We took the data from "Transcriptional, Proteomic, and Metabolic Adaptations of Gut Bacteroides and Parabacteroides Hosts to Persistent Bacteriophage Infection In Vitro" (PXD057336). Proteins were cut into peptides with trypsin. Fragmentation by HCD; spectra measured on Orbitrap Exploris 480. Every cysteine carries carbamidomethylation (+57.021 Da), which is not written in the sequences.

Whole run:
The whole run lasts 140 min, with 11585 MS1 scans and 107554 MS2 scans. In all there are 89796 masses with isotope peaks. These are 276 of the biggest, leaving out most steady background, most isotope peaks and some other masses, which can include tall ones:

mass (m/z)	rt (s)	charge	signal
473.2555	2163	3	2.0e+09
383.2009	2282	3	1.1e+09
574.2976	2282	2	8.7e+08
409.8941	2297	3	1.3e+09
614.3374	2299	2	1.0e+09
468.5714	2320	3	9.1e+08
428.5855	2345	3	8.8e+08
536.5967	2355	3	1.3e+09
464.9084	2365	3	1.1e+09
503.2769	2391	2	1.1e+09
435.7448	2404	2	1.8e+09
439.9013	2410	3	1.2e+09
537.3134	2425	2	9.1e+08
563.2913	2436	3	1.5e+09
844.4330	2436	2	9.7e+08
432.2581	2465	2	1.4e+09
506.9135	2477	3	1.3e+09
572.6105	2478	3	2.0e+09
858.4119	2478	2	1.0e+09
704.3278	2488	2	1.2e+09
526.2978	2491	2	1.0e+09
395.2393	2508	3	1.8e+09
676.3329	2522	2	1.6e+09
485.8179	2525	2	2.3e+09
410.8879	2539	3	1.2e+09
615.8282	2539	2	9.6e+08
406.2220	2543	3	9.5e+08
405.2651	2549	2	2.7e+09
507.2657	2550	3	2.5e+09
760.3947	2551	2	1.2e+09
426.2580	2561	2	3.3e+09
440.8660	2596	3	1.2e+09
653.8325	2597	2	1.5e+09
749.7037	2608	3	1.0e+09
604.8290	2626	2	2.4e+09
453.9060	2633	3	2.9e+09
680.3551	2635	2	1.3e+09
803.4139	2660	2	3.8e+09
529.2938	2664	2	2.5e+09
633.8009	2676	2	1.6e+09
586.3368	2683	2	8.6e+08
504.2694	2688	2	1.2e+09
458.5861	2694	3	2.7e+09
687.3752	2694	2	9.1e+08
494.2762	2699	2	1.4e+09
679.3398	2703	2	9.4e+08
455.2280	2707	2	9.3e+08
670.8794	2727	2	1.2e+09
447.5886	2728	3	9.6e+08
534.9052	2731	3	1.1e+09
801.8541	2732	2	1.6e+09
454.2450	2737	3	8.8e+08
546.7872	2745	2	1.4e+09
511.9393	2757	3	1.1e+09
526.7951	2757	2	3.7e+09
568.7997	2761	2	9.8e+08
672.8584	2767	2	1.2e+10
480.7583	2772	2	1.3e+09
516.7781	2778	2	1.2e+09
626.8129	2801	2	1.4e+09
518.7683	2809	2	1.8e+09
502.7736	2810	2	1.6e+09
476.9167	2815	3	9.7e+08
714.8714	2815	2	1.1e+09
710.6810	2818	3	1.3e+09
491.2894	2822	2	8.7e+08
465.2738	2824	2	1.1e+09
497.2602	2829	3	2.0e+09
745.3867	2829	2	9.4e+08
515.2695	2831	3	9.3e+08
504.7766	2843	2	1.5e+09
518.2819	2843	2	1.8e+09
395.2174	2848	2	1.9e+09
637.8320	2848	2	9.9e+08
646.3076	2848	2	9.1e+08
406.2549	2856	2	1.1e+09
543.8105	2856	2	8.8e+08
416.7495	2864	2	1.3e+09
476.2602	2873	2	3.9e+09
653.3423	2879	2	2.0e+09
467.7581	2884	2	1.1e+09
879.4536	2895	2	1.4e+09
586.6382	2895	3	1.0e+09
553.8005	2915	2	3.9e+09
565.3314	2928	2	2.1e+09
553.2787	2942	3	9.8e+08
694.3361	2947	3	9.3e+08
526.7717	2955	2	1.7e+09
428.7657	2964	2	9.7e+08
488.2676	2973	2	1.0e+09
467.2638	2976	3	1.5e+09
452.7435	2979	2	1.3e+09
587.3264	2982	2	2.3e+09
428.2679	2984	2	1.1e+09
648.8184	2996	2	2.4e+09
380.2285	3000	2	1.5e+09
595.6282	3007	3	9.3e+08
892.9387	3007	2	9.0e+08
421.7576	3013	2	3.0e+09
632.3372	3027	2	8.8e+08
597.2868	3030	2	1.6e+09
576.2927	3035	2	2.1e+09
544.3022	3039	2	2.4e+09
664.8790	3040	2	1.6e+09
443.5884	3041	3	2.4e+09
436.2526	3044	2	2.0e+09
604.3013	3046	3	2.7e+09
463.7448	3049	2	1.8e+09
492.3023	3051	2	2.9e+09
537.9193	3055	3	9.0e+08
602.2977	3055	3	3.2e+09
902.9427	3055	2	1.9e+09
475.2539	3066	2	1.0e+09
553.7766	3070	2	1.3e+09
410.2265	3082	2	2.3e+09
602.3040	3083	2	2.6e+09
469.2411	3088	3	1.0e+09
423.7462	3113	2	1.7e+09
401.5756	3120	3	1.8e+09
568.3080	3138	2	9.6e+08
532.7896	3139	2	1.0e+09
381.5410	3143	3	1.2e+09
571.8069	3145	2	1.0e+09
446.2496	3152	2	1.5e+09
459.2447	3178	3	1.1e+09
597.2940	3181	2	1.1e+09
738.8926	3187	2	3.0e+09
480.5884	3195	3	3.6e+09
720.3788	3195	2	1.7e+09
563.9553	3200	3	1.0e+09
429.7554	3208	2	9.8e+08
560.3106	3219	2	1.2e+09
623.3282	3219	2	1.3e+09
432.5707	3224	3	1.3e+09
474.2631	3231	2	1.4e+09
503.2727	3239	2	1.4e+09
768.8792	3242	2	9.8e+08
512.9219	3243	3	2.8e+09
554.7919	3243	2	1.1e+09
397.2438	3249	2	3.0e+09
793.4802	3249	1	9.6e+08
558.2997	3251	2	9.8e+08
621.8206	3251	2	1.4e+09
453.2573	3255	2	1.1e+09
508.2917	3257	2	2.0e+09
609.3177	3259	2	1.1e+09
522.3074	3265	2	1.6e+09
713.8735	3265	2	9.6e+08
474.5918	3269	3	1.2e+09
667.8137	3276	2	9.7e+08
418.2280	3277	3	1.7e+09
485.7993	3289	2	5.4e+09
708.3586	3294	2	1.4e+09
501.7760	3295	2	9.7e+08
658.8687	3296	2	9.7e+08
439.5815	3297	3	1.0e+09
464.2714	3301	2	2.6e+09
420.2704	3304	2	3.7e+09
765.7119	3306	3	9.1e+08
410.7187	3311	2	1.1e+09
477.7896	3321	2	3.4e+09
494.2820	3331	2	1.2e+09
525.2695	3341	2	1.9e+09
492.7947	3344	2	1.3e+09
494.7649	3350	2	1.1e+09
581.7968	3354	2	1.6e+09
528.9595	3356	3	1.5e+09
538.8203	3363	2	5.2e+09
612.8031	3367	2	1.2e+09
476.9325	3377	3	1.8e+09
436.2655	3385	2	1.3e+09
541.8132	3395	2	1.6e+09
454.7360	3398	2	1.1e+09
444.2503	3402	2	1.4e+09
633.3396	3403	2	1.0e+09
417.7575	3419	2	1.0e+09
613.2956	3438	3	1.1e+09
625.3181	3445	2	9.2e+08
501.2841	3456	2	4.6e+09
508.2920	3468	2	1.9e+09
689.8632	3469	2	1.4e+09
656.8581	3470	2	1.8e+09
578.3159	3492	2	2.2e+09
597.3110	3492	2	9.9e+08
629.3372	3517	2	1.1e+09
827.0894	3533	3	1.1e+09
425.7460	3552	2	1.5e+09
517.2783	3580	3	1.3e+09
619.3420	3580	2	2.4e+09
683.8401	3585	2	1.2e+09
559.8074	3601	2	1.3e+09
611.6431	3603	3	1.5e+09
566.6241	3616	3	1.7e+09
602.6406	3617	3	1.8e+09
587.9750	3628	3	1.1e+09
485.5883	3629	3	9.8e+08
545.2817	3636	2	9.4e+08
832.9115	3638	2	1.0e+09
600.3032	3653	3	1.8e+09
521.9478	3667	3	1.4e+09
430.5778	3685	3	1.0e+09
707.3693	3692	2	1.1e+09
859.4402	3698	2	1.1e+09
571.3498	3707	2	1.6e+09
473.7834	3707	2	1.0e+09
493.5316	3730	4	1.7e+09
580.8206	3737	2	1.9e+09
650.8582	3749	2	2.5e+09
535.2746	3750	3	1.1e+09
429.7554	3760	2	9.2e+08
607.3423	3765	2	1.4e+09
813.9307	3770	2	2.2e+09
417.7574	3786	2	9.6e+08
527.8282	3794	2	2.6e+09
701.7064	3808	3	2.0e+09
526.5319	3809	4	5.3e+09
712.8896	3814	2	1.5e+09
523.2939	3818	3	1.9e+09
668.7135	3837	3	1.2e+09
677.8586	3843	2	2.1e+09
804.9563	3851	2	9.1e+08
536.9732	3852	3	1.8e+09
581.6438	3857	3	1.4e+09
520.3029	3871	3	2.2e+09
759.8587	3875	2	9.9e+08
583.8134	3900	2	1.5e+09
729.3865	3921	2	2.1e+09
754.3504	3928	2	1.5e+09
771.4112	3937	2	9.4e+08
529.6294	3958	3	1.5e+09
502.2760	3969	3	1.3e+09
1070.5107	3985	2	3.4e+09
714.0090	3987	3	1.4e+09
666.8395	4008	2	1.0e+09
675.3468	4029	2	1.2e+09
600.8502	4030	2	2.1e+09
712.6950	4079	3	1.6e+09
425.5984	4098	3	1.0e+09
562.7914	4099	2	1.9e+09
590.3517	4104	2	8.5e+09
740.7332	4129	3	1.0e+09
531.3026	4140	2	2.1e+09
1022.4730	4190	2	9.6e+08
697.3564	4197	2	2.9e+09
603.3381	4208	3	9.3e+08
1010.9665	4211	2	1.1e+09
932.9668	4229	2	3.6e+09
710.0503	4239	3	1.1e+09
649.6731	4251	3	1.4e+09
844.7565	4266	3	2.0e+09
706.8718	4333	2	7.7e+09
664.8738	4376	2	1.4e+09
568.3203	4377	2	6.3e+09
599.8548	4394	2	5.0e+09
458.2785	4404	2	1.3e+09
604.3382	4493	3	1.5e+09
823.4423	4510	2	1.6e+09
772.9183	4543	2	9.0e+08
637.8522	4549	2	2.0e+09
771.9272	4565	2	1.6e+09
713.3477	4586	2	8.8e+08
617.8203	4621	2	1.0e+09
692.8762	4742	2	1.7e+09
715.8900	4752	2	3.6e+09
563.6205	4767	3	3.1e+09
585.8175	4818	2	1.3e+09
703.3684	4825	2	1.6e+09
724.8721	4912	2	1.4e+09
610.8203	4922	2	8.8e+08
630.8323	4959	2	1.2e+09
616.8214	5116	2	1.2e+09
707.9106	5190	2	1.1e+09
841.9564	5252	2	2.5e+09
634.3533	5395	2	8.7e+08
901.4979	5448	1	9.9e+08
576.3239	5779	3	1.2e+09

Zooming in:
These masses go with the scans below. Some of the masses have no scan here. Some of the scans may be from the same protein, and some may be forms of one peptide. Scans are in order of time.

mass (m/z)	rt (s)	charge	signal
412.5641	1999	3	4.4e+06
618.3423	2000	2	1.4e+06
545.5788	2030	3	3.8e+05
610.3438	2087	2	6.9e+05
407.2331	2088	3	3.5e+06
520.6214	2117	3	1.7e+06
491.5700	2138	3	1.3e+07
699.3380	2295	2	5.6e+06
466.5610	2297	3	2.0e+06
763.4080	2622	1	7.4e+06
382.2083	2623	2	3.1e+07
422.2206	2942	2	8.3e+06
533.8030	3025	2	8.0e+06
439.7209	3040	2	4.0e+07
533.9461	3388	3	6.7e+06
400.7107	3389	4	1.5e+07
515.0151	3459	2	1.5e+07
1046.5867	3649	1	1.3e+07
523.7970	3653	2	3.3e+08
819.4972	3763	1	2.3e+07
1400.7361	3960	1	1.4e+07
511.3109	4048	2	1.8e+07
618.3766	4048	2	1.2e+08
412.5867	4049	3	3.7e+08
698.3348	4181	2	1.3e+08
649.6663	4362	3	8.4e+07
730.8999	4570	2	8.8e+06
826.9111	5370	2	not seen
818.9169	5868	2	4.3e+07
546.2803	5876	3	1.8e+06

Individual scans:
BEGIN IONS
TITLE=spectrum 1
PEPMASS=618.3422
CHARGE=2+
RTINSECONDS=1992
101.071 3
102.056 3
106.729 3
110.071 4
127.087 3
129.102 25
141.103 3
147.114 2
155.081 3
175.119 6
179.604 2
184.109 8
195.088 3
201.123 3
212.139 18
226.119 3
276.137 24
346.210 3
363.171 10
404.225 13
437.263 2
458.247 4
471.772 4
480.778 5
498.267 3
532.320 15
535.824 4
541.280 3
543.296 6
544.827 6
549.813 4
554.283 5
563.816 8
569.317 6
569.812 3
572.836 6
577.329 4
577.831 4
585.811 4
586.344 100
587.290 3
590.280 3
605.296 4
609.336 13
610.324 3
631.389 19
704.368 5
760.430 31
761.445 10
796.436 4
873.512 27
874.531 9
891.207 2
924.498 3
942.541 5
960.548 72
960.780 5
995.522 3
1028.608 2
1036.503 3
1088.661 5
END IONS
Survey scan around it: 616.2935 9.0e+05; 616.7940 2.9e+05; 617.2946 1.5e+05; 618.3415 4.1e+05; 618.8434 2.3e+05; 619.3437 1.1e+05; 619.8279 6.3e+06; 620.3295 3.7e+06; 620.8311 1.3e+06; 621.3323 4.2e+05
Peak assignments:
175.119,y1
404.225,y4
532.320,y5
631.389,y6
760.430,y7
873.512,y8
437.263,y8++
960.548,y9
480.778,y9++
544.827,y10++
276.137,b2
363.171,b3
605.296,b5
704.368,b6
942.541,y9-H2O
471.772,y9-H2O++
535.824,y10-H2O++
212.139,b2-CH4SO
458.247,b4-H2O
587.290,b5-H2O
586.344,p-CH4SO++
609.336,p-H2O++
201.123,internal SI
102.056,imm(E)
Sequence: M[Oxidation]KSIEVKGTAR [99%]
Source protein: Large ribosomal subunit protein bL25 (rplY, A0A3E4KXD9, Bacteroides intestinalis)

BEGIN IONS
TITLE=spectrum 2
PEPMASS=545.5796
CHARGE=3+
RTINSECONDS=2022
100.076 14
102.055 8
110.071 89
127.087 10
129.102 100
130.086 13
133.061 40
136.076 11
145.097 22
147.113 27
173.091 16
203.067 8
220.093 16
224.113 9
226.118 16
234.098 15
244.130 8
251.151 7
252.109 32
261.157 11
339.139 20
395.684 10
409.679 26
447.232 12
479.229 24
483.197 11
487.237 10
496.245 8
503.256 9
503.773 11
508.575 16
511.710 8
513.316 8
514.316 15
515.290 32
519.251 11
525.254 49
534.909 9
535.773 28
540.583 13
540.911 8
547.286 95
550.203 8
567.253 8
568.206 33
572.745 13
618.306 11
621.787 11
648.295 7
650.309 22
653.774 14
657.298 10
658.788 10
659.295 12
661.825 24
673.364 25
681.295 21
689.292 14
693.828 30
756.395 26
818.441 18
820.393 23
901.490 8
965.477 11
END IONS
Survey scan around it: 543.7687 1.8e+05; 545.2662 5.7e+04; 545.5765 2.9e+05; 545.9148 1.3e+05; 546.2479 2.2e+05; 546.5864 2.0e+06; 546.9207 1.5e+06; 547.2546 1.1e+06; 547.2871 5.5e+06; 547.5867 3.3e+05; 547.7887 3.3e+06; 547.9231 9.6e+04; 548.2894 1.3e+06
Peak assignments: none
Sequence: unassigned

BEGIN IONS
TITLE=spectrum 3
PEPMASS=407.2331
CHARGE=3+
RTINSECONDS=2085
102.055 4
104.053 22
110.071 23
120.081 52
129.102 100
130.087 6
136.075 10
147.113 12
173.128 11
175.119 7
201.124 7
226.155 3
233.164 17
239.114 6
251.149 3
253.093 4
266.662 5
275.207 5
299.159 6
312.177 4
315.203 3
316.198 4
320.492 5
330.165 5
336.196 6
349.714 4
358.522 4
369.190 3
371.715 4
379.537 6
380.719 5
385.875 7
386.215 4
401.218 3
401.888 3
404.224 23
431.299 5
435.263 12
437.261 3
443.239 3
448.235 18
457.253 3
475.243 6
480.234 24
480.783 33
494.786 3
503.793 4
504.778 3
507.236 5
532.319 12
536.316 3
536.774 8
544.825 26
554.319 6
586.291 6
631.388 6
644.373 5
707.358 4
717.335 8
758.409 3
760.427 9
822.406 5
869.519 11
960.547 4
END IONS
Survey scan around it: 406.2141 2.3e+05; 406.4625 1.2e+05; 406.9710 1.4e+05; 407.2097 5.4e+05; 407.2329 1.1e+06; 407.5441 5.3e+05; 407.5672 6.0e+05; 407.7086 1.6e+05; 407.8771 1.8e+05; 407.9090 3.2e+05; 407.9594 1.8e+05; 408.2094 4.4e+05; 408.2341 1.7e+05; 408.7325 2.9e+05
Against scan 1, this peptide measures about 15.99 Da lighter. Recurring here: that scan's y1, y4, y5, y6, y7, y8++, y9 and y10++.
Peak assignments:
175.119,y1
404.224,y4
532.319,y5
266.662,y5++
631.388,y6
316.198,y6++
760.427,y7
380.719,y7++
437.261,y8++
960.547,y9
544.825,y10++
386.215,y4-H2O
371.715,y7-H2O++
536.316,y10-NH3++
330.165,internal SIE
102.055,imm(E)
104.053,imm(M)
Sequence: MKSIEVKGTAR [99%]
Source protein: Large ribosomal subunit protein bL25 (rplY, A0A3E4KXD9, Bacteroides intestinalis)

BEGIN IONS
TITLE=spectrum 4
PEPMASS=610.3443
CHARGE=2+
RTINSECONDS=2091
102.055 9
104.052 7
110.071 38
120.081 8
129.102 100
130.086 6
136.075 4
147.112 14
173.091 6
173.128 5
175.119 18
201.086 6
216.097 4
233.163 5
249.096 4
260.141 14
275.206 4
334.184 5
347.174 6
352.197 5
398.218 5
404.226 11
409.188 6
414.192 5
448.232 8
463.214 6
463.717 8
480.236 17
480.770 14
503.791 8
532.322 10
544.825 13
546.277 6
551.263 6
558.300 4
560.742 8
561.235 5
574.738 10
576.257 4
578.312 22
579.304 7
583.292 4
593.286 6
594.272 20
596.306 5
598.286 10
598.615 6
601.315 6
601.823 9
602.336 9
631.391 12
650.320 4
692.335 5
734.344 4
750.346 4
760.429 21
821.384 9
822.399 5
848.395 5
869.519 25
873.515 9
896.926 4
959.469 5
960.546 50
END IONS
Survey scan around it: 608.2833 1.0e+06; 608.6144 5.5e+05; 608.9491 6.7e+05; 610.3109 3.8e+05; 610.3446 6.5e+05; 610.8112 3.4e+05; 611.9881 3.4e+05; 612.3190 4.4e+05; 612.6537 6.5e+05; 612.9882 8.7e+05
Same neutral mass as scan 3, at another charge and at about the same time. The peaks in common include that scan's y1, y4, y5, y6, y7, y9 and y10++.
Peak assignments:
175.119,y1
404.226,y4
532.322,y5
631.391,y6
760.429,y7
873.515,y8
960.546,y9
480.770,y9++
544.825,y10++
260.141,b2
347.174,b3
601.823,p-NH3++
102.055,imm(E)
104.052,imm(M)
Sequence: MKSIEVKGTAR [99%]
Source protein: Large ribosomal subunit protein bL25 (rplY, A0A3E4KXD9, Bacteroides intestinalis)

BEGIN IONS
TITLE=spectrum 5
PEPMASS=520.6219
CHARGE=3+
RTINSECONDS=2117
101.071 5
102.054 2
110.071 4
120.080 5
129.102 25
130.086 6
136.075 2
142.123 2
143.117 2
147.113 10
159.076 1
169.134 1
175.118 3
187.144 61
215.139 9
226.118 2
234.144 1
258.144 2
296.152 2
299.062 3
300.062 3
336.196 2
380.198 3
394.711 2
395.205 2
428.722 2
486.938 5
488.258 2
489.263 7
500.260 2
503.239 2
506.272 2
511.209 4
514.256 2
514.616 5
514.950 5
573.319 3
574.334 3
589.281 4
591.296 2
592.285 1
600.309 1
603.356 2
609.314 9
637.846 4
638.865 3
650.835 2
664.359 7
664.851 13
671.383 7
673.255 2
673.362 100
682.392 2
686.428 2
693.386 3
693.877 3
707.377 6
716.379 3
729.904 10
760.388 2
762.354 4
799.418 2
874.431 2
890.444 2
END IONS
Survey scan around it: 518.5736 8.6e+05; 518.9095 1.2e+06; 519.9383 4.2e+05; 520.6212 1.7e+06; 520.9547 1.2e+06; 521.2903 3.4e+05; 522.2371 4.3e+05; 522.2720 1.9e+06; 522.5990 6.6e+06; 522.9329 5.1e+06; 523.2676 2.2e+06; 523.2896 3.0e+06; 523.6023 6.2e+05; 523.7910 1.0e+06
Peak assignments:
147.113,y1
686.428,y6
573.319,y10++
637.846,y11++
673.362,y12++
729.904,y13++
486.938,y13+++
215.139,b2
874.431,b8
650.835,b12++
707.377,b13++
129.102,y1-H2O
130.086,y1-NH3
664.359,y12-H2O++
664.851,y12-NH3++
187.144,a2
514.616,p-H2O+++
514.950,p-NH3+++
101.071,imm(Q)
102.054,imm(E)
Sequence: TIAERSSEQARALK [99%]
Source protein: Large ribosomal subunit protein bL25 (rplY, A0A3E4KXD9, Bacteroides intestinalis)

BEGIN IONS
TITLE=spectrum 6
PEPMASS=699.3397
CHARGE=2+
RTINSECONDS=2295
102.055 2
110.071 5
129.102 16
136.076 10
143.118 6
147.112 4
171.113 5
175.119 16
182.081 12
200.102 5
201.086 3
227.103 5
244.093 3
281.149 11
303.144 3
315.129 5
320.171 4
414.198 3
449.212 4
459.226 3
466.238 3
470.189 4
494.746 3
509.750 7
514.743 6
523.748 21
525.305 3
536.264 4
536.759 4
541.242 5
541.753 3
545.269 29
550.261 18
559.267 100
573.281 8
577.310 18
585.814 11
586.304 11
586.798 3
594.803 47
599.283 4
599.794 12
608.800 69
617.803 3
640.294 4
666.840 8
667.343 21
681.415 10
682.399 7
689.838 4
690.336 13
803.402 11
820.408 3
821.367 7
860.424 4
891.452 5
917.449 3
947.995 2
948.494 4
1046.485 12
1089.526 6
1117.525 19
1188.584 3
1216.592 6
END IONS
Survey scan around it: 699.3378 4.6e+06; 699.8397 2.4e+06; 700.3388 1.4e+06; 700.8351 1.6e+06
Peak assignments:
182.081,y1
281.149,y2
821.367,y8
617.803,y11++
320.171,b2
449.212,b3
577.310,b4
803.402,b6
860.424,b7
917.449,b8
459.226,b8++
1046.485,b9
523.748,b9++
1117.525,b10
559.267,b10++
1216.592,b11
608.800,b11++
303.144,b2-NH3
514.743,b9-H2O++
550.261,b10-H2O++
599.794,b11-H2O++
1089.526,a10
690.336,p-H2O++
143.118,internal AV-CO
171.113,internal AV
201.086,internal EA
227.103,internal PE
244.093,internal EGG
315.129,internal GGEA
470.189,internal PEGGE
102.055,imm(E)
136.076,imm(Y)
Sequence: YREKPEGGEAVY [99%]
Source protein: Uncharacterized protein (DWX27_22220, A0A3E4ILS9, Bacteroides intestinalis)

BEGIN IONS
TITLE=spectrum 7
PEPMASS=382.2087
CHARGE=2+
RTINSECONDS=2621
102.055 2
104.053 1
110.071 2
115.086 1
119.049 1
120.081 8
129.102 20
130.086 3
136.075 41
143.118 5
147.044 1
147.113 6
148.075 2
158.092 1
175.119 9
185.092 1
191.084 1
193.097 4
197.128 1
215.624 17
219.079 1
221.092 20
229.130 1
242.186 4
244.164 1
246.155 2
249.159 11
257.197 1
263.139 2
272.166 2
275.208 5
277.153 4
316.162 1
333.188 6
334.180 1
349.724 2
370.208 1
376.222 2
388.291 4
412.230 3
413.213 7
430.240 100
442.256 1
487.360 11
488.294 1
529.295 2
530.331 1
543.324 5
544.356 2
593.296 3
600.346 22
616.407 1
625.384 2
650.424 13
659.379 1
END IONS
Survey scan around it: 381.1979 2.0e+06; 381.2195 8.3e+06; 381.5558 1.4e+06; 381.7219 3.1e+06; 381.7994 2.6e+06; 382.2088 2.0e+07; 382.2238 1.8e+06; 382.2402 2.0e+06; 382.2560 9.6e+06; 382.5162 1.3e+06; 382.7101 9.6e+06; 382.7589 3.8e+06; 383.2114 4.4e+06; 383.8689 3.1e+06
Peak assignments:
175.119,y1
246.155,y2
333.188,y3
430.240,y4
215.624,y4++
543.324,y5
272.166,y5++
600.346,y6
221.092,b2
158.092,y1-NH3
229.130,y2-NH3
412.230,y4-H2O
316.162,b3-H2O
413.213,b4-H2O
193.097,a2
185.092,internal PS
136.075,imm(Y)
Sequence: YGIPSAR [99%]
Source protein: Uncharacterized protein (DWX27_22220, A0A3E4ILS9, Bacteroides intestinalis)

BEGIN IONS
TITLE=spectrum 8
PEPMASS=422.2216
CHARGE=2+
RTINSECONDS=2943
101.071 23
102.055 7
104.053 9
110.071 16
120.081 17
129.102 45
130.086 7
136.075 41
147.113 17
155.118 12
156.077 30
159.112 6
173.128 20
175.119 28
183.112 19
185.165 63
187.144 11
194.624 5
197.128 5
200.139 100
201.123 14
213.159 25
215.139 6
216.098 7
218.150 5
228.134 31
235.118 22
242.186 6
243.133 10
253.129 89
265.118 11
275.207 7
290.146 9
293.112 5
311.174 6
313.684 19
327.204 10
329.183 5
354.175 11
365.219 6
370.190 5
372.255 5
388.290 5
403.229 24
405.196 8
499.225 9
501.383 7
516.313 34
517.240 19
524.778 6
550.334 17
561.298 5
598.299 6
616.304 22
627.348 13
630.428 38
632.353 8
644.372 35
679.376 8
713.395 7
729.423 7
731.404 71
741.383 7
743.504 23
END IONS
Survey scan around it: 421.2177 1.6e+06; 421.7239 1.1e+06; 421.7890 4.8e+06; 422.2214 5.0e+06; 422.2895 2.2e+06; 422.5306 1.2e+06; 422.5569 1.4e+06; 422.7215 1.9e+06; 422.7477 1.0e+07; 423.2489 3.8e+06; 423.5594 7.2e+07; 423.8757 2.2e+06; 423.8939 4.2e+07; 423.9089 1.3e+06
Peak assignments:
156.077,y1
253.129,y2
354.175,y3
517.240,y4
616.304,y5
228.134,b2
327.204,b3
235.118,y2-H2O
499.225,y4-H2O
598.299,y5-H2O
200.139,a2
110.071,imm(H)
136.075,imm(Y)
Sequence: NLVYTPH [98%]
Source protein: Large ribosomal subunit protein bL25 (rplY, A0A3E4KXD9, Bacteroides intestinalis)

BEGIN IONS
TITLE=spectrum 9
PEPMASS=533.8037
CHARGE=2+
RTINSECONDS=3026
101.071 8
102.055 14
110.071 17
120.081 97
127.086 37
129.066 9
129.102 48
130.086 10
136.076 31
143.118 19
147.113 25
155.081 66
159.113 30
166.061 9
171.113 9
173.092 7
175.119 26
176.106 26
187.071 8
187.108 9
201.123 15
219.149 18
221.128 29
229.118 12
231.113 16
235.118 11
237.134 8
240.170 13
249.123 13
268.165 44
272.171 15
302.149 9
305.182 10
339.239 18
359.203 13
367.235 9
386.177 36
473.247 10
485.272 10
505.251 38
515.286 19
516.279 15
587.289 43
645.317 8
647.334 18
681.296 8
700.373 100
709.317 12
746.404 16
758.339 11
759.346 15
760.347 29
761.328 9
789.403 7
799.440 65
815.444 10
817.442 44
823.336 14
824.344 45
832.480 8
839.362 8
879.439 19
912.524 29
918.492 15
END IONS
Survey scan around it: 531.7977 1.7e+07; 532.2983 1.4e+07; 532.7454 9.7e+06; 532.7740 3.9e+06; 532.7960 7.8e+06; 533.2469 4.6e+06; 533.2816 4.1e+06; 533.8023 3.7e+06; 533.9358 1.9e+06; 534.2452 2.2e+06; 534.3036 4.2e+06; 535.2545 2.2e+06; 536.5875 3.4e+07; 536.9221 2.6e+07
Peak assignments:
175.119,y1
359.203,y3
473.247,y4
587.289,y5
700.373,y6
799.440,y7
912.524,y8
155.081,b2
268.165,b3
367.235,b4
127.086,a2
240.170,a3
339.239,a4
Sequence: GPLVLNNPSR [99%]
Source protein: Por secretion system protein (DWW10_10060, A0A412YBS2, Bacteroides intestinalis)
Likely also present: FTAVNSLADK [z=2] - y1 147.113, b2 249.123, y6 647.334, y7 746.404, y8 817.442, y9 918.492

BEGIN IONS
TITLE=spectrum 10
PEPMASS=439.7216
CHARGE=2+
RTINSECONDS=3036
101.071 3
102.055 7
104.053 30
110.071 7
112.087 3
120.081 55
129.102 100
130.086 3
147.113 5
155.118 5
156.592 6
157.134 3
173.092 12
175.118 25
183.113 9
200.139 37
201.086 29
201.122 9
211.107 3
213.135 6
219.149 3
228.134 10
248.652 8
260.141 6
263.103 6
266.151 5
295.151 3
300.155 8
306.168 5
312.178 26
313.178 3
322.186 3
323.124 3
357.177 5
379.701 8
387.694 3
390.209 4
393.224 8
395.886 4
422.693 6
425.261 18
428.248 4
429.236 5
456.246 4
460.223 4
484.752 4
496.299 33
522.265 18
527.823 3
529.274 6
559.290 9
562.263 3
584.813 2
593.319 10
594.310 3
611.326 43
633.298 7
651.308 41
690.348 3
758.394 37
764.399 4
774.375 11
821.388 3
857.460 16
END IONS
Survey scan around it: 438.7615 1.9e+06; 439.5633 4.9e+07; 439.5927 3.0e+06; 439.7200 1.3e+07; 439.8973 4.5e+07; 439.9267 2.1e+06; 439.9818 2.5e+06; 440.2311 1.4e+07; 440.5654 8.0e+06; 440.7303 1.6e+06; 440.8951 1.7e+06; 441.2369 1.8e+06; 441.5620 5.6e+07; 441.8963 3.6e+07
Peak assignments:
175.118,y1
322.186,y2
393.224,y3
522.265,y4
651.308,y5
764.399,y6
228.134,b2
357.177,b3
633.298,y5-H2O
211.107,b2-NH3
200.139,a2
102.055,imm(E)
112.087,imm(R-NH3)
120.081,imm(F)
Sequence: NLEEAFR [99%]
Source protein: Cell division protein FtsA (ftsA, A0A3E4KPU9, Bacteroides intestinalis)
Likely also present: MKAEVFDALHR [z=3] - b2 260.141, y2 312.178, y3 425.261, b4 460.223, y4 496.299, b5 559.290, y5 611.326, y6 758.394, b7 821.388, y7 857.460

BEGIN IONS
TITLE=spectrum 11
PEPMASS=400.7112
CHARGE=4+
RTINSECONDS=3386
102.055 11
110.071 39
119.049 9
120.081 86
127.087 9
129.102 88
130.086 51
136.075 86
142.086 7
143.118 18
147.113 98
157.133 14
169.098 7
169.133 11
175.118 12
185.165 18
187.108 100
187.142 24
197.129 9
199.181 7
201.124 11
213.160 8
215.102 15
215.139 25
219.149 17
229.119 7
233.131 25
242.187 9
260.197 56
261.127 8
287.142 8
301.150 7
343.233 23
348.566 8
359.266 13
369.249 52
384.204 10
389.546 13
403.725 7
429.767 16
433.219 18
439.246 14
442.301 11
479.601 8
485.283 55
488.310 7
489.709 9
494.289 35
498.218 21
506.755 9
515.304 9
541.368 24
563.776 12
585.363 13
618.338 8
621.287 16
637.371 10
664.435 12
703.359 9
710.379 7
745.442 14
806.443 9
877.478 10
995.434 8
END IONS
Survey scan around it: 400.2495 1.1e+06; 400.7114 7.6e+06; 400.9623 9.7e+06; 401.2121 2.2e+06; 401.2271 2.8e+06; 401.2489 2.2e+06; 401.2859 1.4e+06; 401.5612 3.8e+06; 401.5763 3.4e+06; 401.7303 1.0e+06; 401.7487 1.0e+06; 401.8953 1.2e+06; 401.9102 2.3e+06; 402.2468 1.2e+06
Peak assignments:
147.113,y1
260.197,y2
359.266,y3
384.204,b3
433.219,b8++
506.755,b9++
563.776,b10++
621.287,b11++
129.102,y1-H2O
130.086,y1-NH3
242.187,y2-H2O
219.149,a2
110.071,imm(H)
120.081,imm(F)
Sequence: FVHSSIHGFNDVLK [99%]
Source protein: Cell division protein FtsA (ftsA, A0A3E4KPU9, Bacteroides intestinalis)

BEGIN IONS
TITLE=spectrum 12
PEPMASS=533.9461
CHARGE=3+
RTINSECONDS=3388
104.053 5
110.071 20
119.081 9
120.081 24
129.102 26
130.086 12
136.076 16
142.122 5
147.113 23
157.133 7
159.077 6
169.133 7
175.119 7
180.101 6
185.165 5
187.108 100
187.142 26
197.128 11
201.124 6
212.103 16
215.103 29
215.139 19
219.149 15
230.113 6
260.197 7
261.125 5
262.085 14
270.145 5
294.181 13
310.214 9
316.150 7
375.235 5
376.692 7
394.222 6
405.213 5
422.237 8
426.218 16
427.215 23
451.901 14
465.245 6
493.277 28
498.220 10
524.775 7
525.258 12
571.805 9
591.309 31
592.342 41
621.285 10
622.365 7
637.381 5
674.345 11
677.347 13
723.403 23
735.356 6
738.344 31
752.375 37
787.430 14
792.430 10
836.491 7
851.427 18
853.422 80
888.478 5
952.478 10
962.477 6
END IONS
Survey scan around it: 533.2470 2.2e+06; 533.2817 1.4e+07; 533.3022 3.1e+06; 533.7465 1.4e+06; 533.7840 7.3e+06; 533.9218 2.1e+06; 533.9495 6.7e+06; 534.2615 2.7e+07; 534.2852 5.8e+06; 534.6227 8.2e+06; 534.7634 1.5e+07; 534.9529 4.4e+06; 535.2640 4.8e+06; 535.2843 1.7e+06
The same neutral mass as scan 11, in a different charge state and at about the same time. Recurring here: scan 11's b11++, y1 and y2.
Peak assignments:
147.113,y1
260.197,y2
792.430,y7
465.245,y8++
677.347,y12++
451.901,y12+++
621.285,b11++
129.102,y1-H2O
130.086,y1-NH3
219.149,a2
110.071,imm(H)
120.081,imm(F)
Sequence: FVHSSIHGFNDVLK [90%]
Source protein: Cell division protein FtsA (ftsA, A0A3E4KPU9, Bacteroides intestinalis)
Likely also present: DVTCVAQFK [z=2] - b2 215.103, y2 294.181, b3 316.150, y3 422.237, y4 493.277, y5 592.342, y6 752.375, y7 853.422

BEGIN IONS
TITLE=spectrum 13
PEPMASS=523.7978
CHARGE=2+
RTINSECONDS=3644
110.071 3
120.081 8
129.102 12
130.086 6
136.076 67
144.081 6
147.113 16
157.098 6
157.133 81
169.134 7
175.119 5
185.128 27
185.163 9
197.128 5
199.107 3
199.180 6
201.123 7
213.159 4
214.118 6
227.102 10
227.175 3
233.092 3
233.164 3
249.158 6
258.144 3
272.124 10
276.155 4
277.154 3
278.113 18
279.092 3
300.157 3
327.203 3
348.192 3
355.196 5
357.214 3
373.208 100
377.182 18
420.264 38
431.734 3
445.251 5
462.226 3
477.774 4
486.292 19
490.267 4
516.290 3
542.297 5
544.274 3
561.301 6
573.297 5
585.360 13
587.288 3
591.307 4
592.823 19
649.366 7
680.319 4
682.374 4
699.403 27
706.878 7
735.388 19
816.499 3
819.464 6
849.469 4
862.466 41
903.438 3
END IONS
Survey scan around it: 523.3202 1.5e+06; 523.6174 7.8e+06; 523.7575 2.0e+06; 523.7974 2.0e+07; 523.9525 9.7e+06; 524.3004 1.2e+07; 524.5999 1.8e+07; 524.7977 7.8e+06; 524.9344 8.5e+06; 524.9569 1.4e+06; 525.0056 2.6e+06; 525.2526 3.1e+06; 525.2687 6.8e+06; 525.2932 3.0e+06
Peak assignments:
147.113,y1
276.155,y2
373.208,y3
486.292,y4
585.360,y5
699.403,y6
862.466,y7
431.734,y7++
185.128,b2
348.192,b3
561.301,b5
129.102,y1-H2O
130.086,y1-NH3
258.144,y2-H2O
355.196,y3-H2O
682.374,y6-NH3
544.274,b5-NH3
157.133,a2
185.163,internal VI-CO
199.107,internal PE-CO
213.159,internal VI
214.118,internal NV
227.102,internal PE
249.158,internal LY-CO
277.154,internal LY
278.113,internal YN
327.203,internal NVI
377.182,internal YNV
490.267,internal LYNV
136.076,imm(Y)
Sequence: ALYNVIPEK [99%]
Source protein: Large ribosomal subunit protein bL25 (rplY, A0A3E4KXD9, Bacteroides intestinalis)

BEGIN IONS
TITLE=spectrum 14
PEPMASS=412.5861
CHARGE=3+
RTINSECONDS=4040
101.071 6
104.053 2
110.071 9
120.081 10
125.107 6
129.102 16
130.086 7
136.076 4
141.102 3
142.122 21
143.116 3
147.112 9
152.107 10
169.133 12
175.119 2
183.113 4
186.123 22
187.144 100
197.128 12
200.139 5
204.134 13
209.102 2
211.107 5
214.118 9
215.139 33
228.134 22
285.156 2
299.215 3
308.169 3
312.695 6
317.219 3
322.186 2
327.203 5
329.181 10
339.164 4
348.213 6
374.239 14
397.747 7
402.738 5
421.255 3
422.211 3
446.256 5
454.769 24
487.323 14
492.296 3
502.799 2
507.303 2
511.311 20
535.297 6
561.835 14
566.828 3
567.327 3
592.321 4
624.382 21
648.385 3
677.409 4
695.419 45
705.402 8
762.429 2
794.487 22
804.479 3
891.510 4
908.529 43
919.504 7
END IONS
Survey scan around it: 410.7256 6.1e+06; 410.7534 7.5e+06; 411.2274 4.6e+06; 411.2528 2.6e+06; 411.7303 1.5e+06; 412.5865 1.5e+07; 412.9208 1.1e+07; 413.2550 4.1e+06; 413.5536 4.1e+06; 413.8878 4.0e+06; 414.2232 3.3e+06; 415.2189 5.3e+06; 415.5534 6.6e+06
Peak assignments:
147.112,y1
204.134,y2
317.219,y3
374.239,y4
487.323,y5
624.382,y6
312.695,y6++
695.419,y7
348.213,y7++
794.487,y8
397.747,y8++
908.529,y9
454.769,y9++
511.311,y10++
561.835,y11++
215.139,b2
129.102,y1-H2O
130.086,y1-NH3
186.123,y2-H2O
891.510,y9-NH3
446.256,y9-NH3++
502.799,y10-NH3++
197.128,b2-H2O
187.144,a2
200.139,internal IN-CO
209.102,internal AH
214.118,internal NV
228.134,internal IN
285.156,internal NVA
308.169,internal VAH
322.186,internal AHL
327.203,internal INV
329.181,internal TIN
421.255,internal VAHL
110.071,imm(H)
Sequence: LTINVAHLGLGK [99%]
Source protein: Large ribosomal subunit protein bL25 (rplY, A0A3E4KXD9, Bacteroides intestinalis)

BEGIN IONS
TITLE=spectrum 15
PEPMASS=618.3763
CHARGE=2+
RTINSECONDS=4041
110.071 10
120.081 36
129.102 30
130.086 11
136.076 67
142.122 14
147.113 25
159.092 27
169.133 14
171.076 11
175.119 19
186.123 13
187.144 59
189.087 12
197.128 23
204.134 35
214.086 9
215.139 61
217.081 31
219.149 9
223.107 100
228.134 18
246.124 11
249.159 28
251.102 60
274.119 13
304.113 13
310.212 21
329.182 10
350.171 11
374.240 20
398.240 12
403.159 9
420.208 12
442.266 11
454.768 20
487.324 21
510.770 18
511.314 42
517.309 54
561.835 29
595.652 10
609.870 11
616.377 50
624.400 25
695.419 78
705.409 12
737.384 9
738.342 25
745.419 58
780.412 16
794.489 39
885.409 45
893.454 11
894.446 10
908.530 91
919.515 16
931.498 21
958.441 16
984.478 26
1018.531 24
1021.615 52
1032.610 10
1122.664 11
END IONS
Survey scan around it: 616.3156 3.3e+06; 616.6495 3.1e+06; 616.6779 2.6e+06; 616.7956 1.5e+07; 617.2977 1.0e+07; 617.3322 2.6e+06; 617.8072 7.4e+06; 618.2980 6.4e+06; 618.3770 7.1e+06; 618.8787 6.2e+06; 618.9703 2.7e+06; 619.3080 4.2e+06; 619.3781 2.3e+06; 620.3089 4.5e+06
Same neutral mass as scan 14, in a different charge state and at about the same time. Shared peaks include scan 14's y4, y5, y7, y8, y9, y9++, y10++ and y11++.
Peak assignments:
147.113,y1
204.134,y2
374.240,y4
487.324,y5
695.419,y7
794.489,y8
908.530,y9
454.768,y9++
1021.615,y10
511.314,y10++
1122.664,y11
561.835,y11++
215.139,b2
442.266,b4
1032.610,b10
129.102,y1-H2O
130.086,y1-NH3
186.123,y2-H2O
197.128,b2-H2O
310.212,b3-H2O
187.144,a2
228.134,internal GLG
329.182,internal TIN
398.240,internal INVA
110.071,imm(H)
Sequence: LTINVAHLGLGK [99%]
Source protein: Large ribosomal subunit protein bL25 (rplY, A0A3E4KXD9, Bacteroides intestinalis)
Likely also present: TDSWEVGLTAR [z=2] - y1 175.119, b2 217.081, b3 304.113, y5 517.309, y6 616.377, y7 745.419, y8 931.498, y9 1018.531

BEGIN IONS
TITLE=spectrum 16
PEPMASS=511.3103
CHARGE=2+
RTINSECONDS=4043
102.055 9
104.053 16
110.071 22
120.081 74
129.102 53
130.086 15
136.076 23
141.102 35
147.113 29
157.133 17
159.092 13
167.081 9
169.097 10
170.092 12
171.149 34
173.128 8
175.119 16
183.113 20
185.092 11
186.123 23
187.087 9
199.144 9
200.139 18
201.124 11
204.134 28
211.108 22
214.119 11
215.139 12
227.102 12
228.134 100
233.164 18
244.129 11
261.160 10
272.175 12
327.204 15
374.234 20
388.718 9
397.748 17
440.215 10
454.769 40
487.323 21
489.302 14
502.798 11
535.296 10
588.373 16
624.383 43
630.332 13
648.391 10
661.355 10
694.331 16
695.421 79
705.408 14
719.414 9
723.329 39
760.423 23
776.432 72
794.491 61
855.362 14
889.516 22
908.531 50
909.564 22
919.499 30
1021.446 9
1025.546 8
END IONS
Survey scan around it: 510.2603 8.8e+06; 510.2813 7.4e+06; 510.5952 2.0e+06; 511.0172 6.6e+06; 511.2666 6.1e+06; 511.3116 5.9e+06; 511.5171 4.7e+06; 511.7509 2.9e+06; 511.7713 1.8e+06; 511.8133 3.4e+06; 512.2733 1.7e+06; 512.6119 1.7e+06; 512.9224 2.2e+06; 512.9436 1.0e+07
Compared with scan 14, this peptide measures about 214.13 Da lighter. The two peak together, so the shorter may have broken off the longer in the ion source. The peaks in common include scan 14's y2, y5, y6, y7, y8, y8++, y9 and y9++.
Peak assignments:
147.113,y1
204.134,y2
487.323,y5
624.383,y6
695.421,y7
794.491,y8
397.748,y8++
908.531,y9
454.769,y9++
228.134,b2
327.204,b3
535.296,b5
705.408,b7
129.102,y1-H2O
130.086,y1-NH3
186.123,y2-H2O
211.108,b2-NH3
200.139,a2
502.798,p-NH3++
214.119,internal NV
110.071,imm(H)
Sequence: INVAHLGLGK [99%]
Source protein: Large ribosomal subunit protein bL25 (rplY, A0A3E4KXD9, Bacteroides intestinalis)

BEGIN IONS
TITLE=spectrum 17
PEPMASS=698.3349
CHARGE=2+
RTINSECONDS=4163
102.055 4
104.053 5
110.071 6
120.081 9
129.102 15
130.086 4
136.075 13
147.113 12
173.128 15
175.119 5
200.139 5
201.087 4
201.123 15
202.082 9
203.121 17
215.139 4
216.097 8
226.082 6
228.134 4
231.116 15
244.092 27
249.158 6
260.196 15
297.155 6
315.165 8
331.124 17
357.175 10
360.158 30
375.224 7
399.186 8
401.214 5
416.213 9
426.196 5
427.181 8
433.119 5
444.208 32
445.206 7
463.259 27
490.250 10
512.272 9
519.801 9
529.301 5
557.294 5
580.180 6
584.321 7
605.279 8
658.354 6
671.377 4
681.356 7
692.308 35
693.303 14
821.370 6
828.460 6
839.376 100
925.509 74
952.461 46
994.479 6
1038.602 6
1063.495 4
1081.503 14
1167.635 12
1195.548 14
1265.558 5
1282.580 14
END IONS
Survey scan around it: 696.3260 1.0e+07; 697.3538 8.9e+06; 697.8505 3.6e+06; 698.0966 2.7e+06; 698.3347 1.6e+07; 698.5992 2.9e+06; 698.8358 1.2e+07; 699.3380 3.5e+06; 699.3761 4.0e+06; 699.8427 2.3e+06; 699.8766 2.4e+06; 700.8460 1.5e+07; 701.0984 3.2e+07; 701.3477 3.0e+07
Peak assignments:
147.113,y1
260.196,y2
375.224,y3
490.250,y4
605.279,y5
692.308,y6
839.376,y7
952.461,y8
1081.503,y9
1195.548,y10
1282.580,y11
201.123,b2
315.165,b3
444.208,b4
557.294,b5
129.102,y1-H2O
130.086,y1-NH3
821.370,y7-H2O
1063.495,y9-H2O
1265.558,y11-NH3
297.155,b3-H2O
426.196,b4-H2O
427.181,b4-NH3
173.128,a2
416.213,a4
529.301,a5
202.082,internal SN
216.097,internal NE-CO
226.082,internal NE-H2O
244.092,internal NE
331.124,internal SNE
357.175,internal NEI
433.119,internal SDDD
102.055,imm(E)
120.081,imm(F)
Sequence: ISNEIFSDDDLK [50%]; or LSNEIFSDDDLK [50%]
The sequence fits with Ile and with Leu.
Source protein: Cell division protein FtsA (ftsA, A0A3E4KPU9, Bacteroides intestinalis)

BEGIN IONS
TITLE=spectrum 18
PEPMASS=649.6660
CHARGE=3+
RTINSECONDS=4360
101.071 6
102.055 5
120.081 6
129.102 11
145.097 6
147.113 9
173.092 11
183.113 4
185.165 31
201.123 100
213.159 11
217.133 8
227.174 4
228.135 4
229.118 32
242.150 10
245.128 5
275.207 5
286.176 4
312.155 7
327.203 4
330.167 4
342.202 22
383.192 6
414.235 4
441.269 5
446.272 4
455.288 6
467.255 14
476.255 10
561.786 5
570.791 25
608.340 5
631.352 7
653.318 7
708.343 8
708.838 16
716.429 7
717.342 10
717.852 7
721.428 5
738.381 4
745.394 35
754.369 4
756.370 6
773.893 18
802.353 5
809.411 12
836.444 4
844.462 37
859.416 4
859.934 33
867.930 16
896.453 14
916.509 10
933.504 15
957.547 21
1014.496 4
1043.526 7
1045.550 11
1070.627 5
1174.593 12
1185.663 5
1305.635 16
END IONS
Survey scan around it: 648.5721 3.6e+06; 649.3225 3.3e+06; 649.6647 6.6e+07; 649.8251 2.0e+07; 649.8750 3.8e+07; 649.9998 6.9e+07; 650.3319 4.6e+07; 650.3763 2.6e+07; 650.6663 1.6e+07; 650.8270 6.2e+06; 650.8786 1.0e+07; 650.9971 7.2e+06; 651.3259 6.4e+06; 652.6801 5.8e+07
Peak assignments:
147.113,y1
275.207,y2
716.429,y6
916.509,y8
1045.550,y9
1174.593,y10
1305.635,y11
653.318,y11++
773.893,y13++
809.411,y14++
859.934,y15++
229.118,b2
330.167,b3
129.102,y1-H2O
414.235,y7-H2O++
708.343,y12-H2O++
708.838,y12-NH3++
312.155,b3-H2O
383.192,b4-H2O
201.123,a2
145.097,internal TA-CO
173.092,internal TA
242.150,internal LQ
286.176,internal ITA
101.071,imm(Q)
102.055,imm(E)
Sequence: DITALQMEEAEAEQLKK [99%]
Source protein: Cell division protein FtsA (ftsA, A0A3E4KPU9, Bacteroides intestinalis)
Likely also present: IDILVNNAGITR [z=2] - b3 342.202, y4 446.272, b4 455.288, y6 631.352, y7 745.394, y8 844.462, y9 957.547, y10 1070.627, y11 1185.663

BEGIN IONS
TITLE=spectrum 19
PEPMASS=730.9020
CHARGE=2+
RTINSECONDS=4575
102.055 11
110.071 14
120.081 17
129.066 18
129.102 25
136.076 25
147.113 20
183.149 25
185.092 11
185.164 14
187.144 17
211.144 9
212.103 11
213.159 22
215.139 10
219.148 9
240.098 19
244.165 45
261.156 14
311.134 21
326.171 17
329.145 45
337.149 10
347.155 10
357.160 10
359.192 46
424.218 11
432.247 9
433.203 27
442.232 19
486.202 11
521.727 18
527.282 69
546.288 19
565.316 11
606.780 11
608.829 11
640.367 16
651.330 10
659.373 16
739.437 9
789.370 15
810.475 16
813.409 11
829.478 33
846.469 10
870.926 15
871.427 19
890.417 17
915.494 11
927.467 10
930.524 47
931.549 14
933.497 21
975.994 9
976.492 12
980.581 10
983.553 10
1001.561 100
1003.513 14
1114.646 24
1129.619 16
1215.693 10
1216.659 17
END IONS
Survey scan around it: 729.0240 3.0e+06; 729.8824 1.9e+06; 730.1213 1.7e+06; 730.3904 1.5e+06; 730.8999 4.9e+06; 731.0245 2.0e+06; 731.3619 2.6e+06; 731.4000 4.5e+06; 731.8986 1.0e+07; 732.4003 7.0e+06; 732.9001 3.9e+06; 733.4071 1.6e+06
Peak assignments:
147.113,y1
261.156,y2
433.203,y4
546.288,y5
659.373,y6
829.478,y8
930.524,y9
1001.561,y10
1114.646,y11
1215.693,y12
347.155,b4
129.102,y1-H2O
983.553,y10-H2O
329.145,b4-H2O
442.232,b5-H2O
Sequence: SGTTIATGLLLGDNK [99%]
Source protein: Undecaprenyl-diphosphatase (uppP, A0A414L0G2, Bacteroides intestinalis)
Likely also present: FVSPVSGVVTSVER [z=2] - y8 846.469, y9 933.497, y11 1129.619, y12 1216.659

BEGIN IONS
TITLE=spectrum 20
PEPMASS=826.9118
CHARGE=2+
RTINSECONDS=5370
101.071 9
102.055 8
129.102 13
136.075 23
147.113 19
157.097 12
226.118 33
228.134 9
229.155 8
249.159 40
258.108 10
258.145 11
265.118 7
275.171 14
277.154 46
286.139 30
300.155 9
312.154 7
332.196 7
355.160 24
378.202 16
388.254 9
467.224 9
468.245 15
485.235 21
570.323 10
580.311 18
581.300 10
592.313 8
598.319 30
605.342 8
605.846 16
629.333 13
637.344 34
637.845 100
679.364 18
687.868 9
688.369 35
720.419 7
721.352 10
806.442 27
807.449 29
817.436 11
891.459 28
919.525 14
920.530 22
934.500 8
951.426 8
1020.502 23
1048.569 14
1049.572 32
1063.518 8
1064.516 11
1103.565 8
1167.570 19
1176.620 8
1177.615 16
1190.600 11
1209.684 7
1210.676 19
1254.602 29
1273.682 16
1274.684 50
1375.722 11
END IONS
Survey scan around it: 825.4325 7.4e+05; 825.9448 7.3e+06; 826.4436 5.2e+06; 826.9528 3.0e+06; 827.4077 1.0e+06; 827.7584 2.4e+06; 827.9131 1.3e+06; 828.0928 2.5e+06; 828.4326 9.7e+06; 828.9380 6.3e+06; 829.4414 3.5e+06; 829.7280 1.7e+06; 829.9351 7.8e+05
Peak assignments:
147.113,y1
332.196,y3
592.313,y5
721.352,y6
891.459,y8
1020.502,y9
1167.570,y10
1254.602,y11
157.097,b2
286.139,b3
1103.565,y10-CH4SO
1190.600,y11-CH4SO
468.245,b5-H2O
129.102,a2
258.145,a3
102.055,imm(E)
Sequence: VGELSFEGLELM[Oxidation]NAK [99%]
Source protein: Large ribosomal subunit protein bL25 (rplY, A0A3E4KXD9, Bacteroides intestinalis)
Likely also present: LYTPQEISAM[Oxidation]ILQK [z=2] - y2 275.171, b2 277.154, b3 378.202, y3 388.254, y7 806.442, y8 919.525, y9 1048.569, y10 1176.620, y11 1273.682

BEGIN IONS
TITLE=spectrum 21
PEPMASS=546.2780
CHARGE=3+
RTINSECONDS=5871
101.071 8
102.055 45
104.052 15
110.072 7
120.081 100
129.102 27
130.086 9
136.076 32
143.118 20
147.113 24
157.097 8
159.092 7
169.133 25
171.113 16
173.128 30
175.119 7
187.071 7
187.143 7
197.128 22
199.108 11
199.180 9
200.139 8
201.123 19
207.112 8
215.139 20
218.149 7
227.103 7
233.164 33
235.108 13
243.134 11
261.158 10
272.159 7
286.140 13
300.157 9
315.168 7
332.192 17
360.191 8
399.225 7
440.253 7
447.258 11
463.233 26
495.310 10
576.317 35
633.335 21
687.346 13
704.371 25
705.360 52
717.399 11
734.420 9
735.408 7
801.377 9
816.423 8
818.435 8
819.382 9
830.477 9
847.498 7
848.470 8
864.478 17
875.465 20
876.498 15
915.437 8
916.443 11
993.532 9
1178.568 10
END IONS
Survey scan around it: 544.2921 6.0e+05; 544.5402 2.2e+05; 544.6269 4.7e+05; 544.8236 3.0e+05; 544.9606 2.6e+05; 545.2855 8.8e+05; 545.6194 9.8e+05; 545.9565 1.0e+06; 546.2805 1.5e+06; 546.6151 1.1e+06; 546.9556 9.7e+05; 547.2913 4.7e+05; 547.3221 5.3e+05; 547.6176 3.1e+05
Compared with scan 20, this peptide measures about 16.00 Da lighter. Recurring here: that scan's b2, b3, y1 and y3. Moved by the same mass: that scan's y5 to 576.317, y6 to 705.360, y8 to 875.465.
Peak assignments:
147.113,y1
218.149,y2
332.192,y3
463.233,y4
576.317,y5
705.360,y6
875.465,y8
157.097,b2
286.140,b3
399.225,b4
819.382,b8
130.086,y1-NH3
200.139,y2-H2O
201.123,y2-NH3
315.168,y3-NH3
687.346,y6-H2O
801.377,b8-H2O
129.102,a2
143.118,internal GL-CO
171.113,internal GL
187.071,internal GE
207.112,internal SF-CO
215.139,internal EL-CO
235.108,internal SF
243.134,internal EL
300.157,internal GEL
102.055,imm(E)
104.052,imm(M)
120.081,imm(F)
Sequence: VGELSFEGLELMNAK [99%]
Source protein: Large ribosomal subunit protein bL25 (rplY, A0A3E4KXD9, Bacteroides intestinalis)
Likely also present: TVAVSGFGNVAWGAATK [z=3] - b3 272.159, y5 447.258, y6 633.335, y7 704.371

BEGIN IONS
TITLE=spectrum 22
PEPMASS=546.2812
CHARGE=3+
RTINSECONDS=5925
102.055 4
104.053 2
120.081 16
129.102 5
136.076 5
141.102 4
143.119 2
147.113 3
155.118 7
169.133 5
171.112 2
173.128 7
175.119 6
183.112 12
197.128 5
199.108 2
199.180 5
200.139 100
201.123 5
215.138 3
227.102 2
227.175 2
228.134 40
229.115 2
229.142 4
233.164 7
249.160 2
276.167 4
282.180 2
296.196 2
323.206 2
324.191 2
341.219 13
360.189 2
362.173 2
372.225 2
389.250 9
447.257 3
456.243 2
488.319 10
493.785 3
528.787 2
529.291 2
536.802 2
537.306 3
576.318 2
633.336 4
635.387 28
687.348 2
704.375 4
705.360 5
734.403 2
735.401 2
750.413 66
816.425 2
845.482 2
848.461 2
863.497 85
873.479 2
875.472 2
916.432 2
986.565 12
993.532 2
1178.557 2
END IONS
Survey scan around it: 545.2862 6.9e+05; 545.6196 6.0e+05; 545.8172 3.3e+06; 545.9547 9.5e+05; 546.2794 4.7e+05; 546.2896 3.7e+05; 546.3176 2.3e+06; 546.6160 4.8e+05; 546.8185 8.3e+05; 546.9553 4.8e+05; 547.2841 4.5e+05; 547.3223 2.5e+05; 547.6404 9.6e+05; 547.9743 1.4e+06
Same precursor as scan 21. Shared peaks include scan 21's y1, y5, y6 and y8.
Peak assignments:
147.113,y1
576.318,y5
705.360,y6
875.472,y8
200.139,y2-H2O
201.123,y2-NH3
687.348,y6-H2O
129.102,a2
102.055,imm(E)
104.053,imm(M)
120.081,imm(F)
Sequence: VGELSFEGLELMNAK [90%]
Source protein: Large ribosomal subunit protein bL25 (rplY, A0A3E4KXD9, Bacteroides intestinalis)
Likely also present: NLLDFVITR [z=2] - y1 175.119, b2 228.134, y2 276.167, b3 341.219, y3 389.250, b4 456.243, y4 488.319, y5 635.387, y6 750.413, y7 863.497

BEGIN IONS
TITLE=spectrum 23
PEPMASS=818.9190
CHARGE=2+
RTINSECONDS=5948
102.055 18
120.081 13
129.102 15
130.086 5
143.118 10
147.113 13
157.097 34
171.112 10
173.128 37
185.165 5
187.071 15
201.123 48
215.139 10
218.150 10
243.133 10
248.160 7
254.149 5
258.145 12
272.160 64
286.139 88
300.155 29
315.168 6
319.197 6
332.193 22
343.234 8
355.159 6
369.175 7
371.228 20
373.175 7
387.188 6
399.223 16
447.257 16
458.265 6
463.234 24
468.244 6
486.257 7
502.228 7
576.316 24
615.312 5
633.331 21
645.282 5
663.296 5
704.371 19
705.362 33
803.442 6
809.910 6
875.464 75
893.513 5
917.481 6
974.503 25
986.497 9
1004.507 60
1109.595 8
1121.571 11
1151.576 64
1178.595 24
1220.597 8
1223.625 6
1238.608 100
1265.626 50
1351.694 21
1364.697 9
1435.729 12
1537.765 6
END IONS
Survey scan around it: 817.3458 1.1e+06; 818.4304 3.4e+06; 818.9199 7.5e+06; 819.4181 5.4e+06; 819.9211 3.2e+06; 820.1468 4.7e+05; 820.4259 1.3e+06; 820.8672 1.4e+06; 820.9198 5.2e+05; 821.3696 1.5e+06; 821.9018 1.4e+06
Same neutral mass as scan 22, at another charge and at about the same time. The peaks in common include that scan's y1, y5, y6 and y8.
Peak assignments:
147.113,y1
218.150,y2
332.193,y3
463.234,y4
576.316,y5
705.362,y6
875.464,y8
1004.507,y9
1151.576,y10
1238.608,y11
1351.694,y12
1537.765,y14
157.097,b2
286.139,b3
399.223,b4
486.257,b5
130.086,y1-NH3
201.123,y2-NH3
315.168,y3-NH3
986.497,y9-H2O
1220.597,y11-H2O
468.244,b5-H2O
615.312,b6-H2O
129.102,a2
258.145,a3
809.910,p-H2O++
143.118,internal GL-CO
171.112,internal GL
187.071,internal GE
215.139,internal EL-CO
243.133,internal EL
300.155,internal GEL
387.188,internal GELS
102.055,imm(E)
120.081,imm(F)
Sequence: VGELSFEGLELMNAK [99%]
Source protein: Large ribosomal subunit protein bL25 (rplY, A0A3E4KXD9, Bacteroides intestinalis)
Likely also present: TVAVSGFGNVAWGAATK [z=2] - y2 248.160, b3 272.160, y3 319.197, b4 371.228, y5 447.257, y6 633.331, y7 704.371, y8 803.442, y9 917.481, y10 974.503, y11 1121.571, y12 1178.595, y13 1265.626, y14 1364.697, y15 1435.729

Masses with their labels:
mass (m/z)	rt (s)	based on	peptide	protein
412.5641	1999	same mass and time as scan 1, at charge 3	M[Oxidation]KSIEVKGTAR	rplY
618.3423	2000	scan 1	M[Oxidation]KSIEVKGTAR	rplY
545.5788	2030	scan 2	unknown	-
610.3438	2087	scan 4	MKSIEVKGTAR	rplY
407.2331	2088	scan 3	MKSIEVKGTAR	rplY
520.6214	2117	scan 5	TIAERSSEQARALK	rplY
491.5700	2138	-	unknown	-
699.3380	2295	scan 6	YREKPEGGEAVY	Uncharacterized protein (A0A3E4ILS9)
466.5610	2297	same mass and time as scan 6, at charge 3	YREKPEGGEAVY	Uncharacterized protein (A0A3E4ILS9)
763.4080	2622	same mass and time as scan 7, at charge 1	YGIPSAR	Uncharacterized protein (A0A3E4ILS9)
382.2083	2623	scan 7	YGIPSAR	Uncharacterized protein (A0A3E4ILS9)
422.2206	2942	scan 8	NLVYTPH	rplY
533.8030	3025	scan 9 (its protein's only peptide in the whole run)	GPLVLNNPSR	Por secretion system protein (A0A412YBS2) (rests on one peptide)
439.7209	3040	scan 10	NLEEAFR	ftsA
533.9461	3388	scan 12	FVHSSIHGFNDVLK	ftsA
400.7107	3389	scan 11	FVHSSIHGFNDVLK	ftsA
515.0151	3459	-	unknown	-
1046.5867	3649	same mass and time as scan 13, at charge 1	ALYNVIPEK	rplY
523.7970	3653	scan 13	ALYNVIPEK	rplY
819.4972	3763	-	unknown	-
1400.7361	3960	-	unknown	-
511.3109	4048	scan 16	INVAHLGLGK	rplY
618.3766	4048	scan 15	LTINVAHLGLGK	rplY
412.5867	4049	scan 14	LTINVAHLGLGK	rplY
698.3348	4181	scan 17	ISNEIFSDDDLK (I or L uncertain)	ftsA
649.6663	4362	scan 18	DITALQMEEAEAEQLKK	ftsA
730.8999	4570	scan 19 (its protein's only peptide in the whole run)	SGTTIATGLLLGDNK	uppP (rests on one peptide)
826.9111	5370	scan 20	VGELSFEGLELM[Oxidation]NAK	rplY
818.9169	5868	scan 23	VGELSFEGLELMNAK	rplY
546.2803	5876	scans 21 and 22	VGELSFEGLELMNAK	rplY

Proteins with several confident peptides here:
- Scans 1, 3, 4, 5, 8, 13, 14, 15, 16, 20, 21, 22 and 23: 7 peptides of Large ribosomal subunit protein bL25 (rplY, A0A3E4KXD9, Bacteroides intestinalis). These scans cover residues 1-25, 55-61, 136-156 and 160-174 of its 196 residues.
- Scans 6 and 7: 2 peptides of Uncharacterized protein (DWX27_22220, A0A3E4ILS9, Bacteroides intestinalis). These scans cover residues 52-58 and 138-149 of its 149 residues.
- Scans 10, 11, 12, 17 and 18: 4 peptides of Cell division protein FtsA (ftsA, A0A3E4KPU9, Bacteroides intestinalis). These scans cover residues 239-255, 329-335, 348-361 and 463-474 of its 474 residues.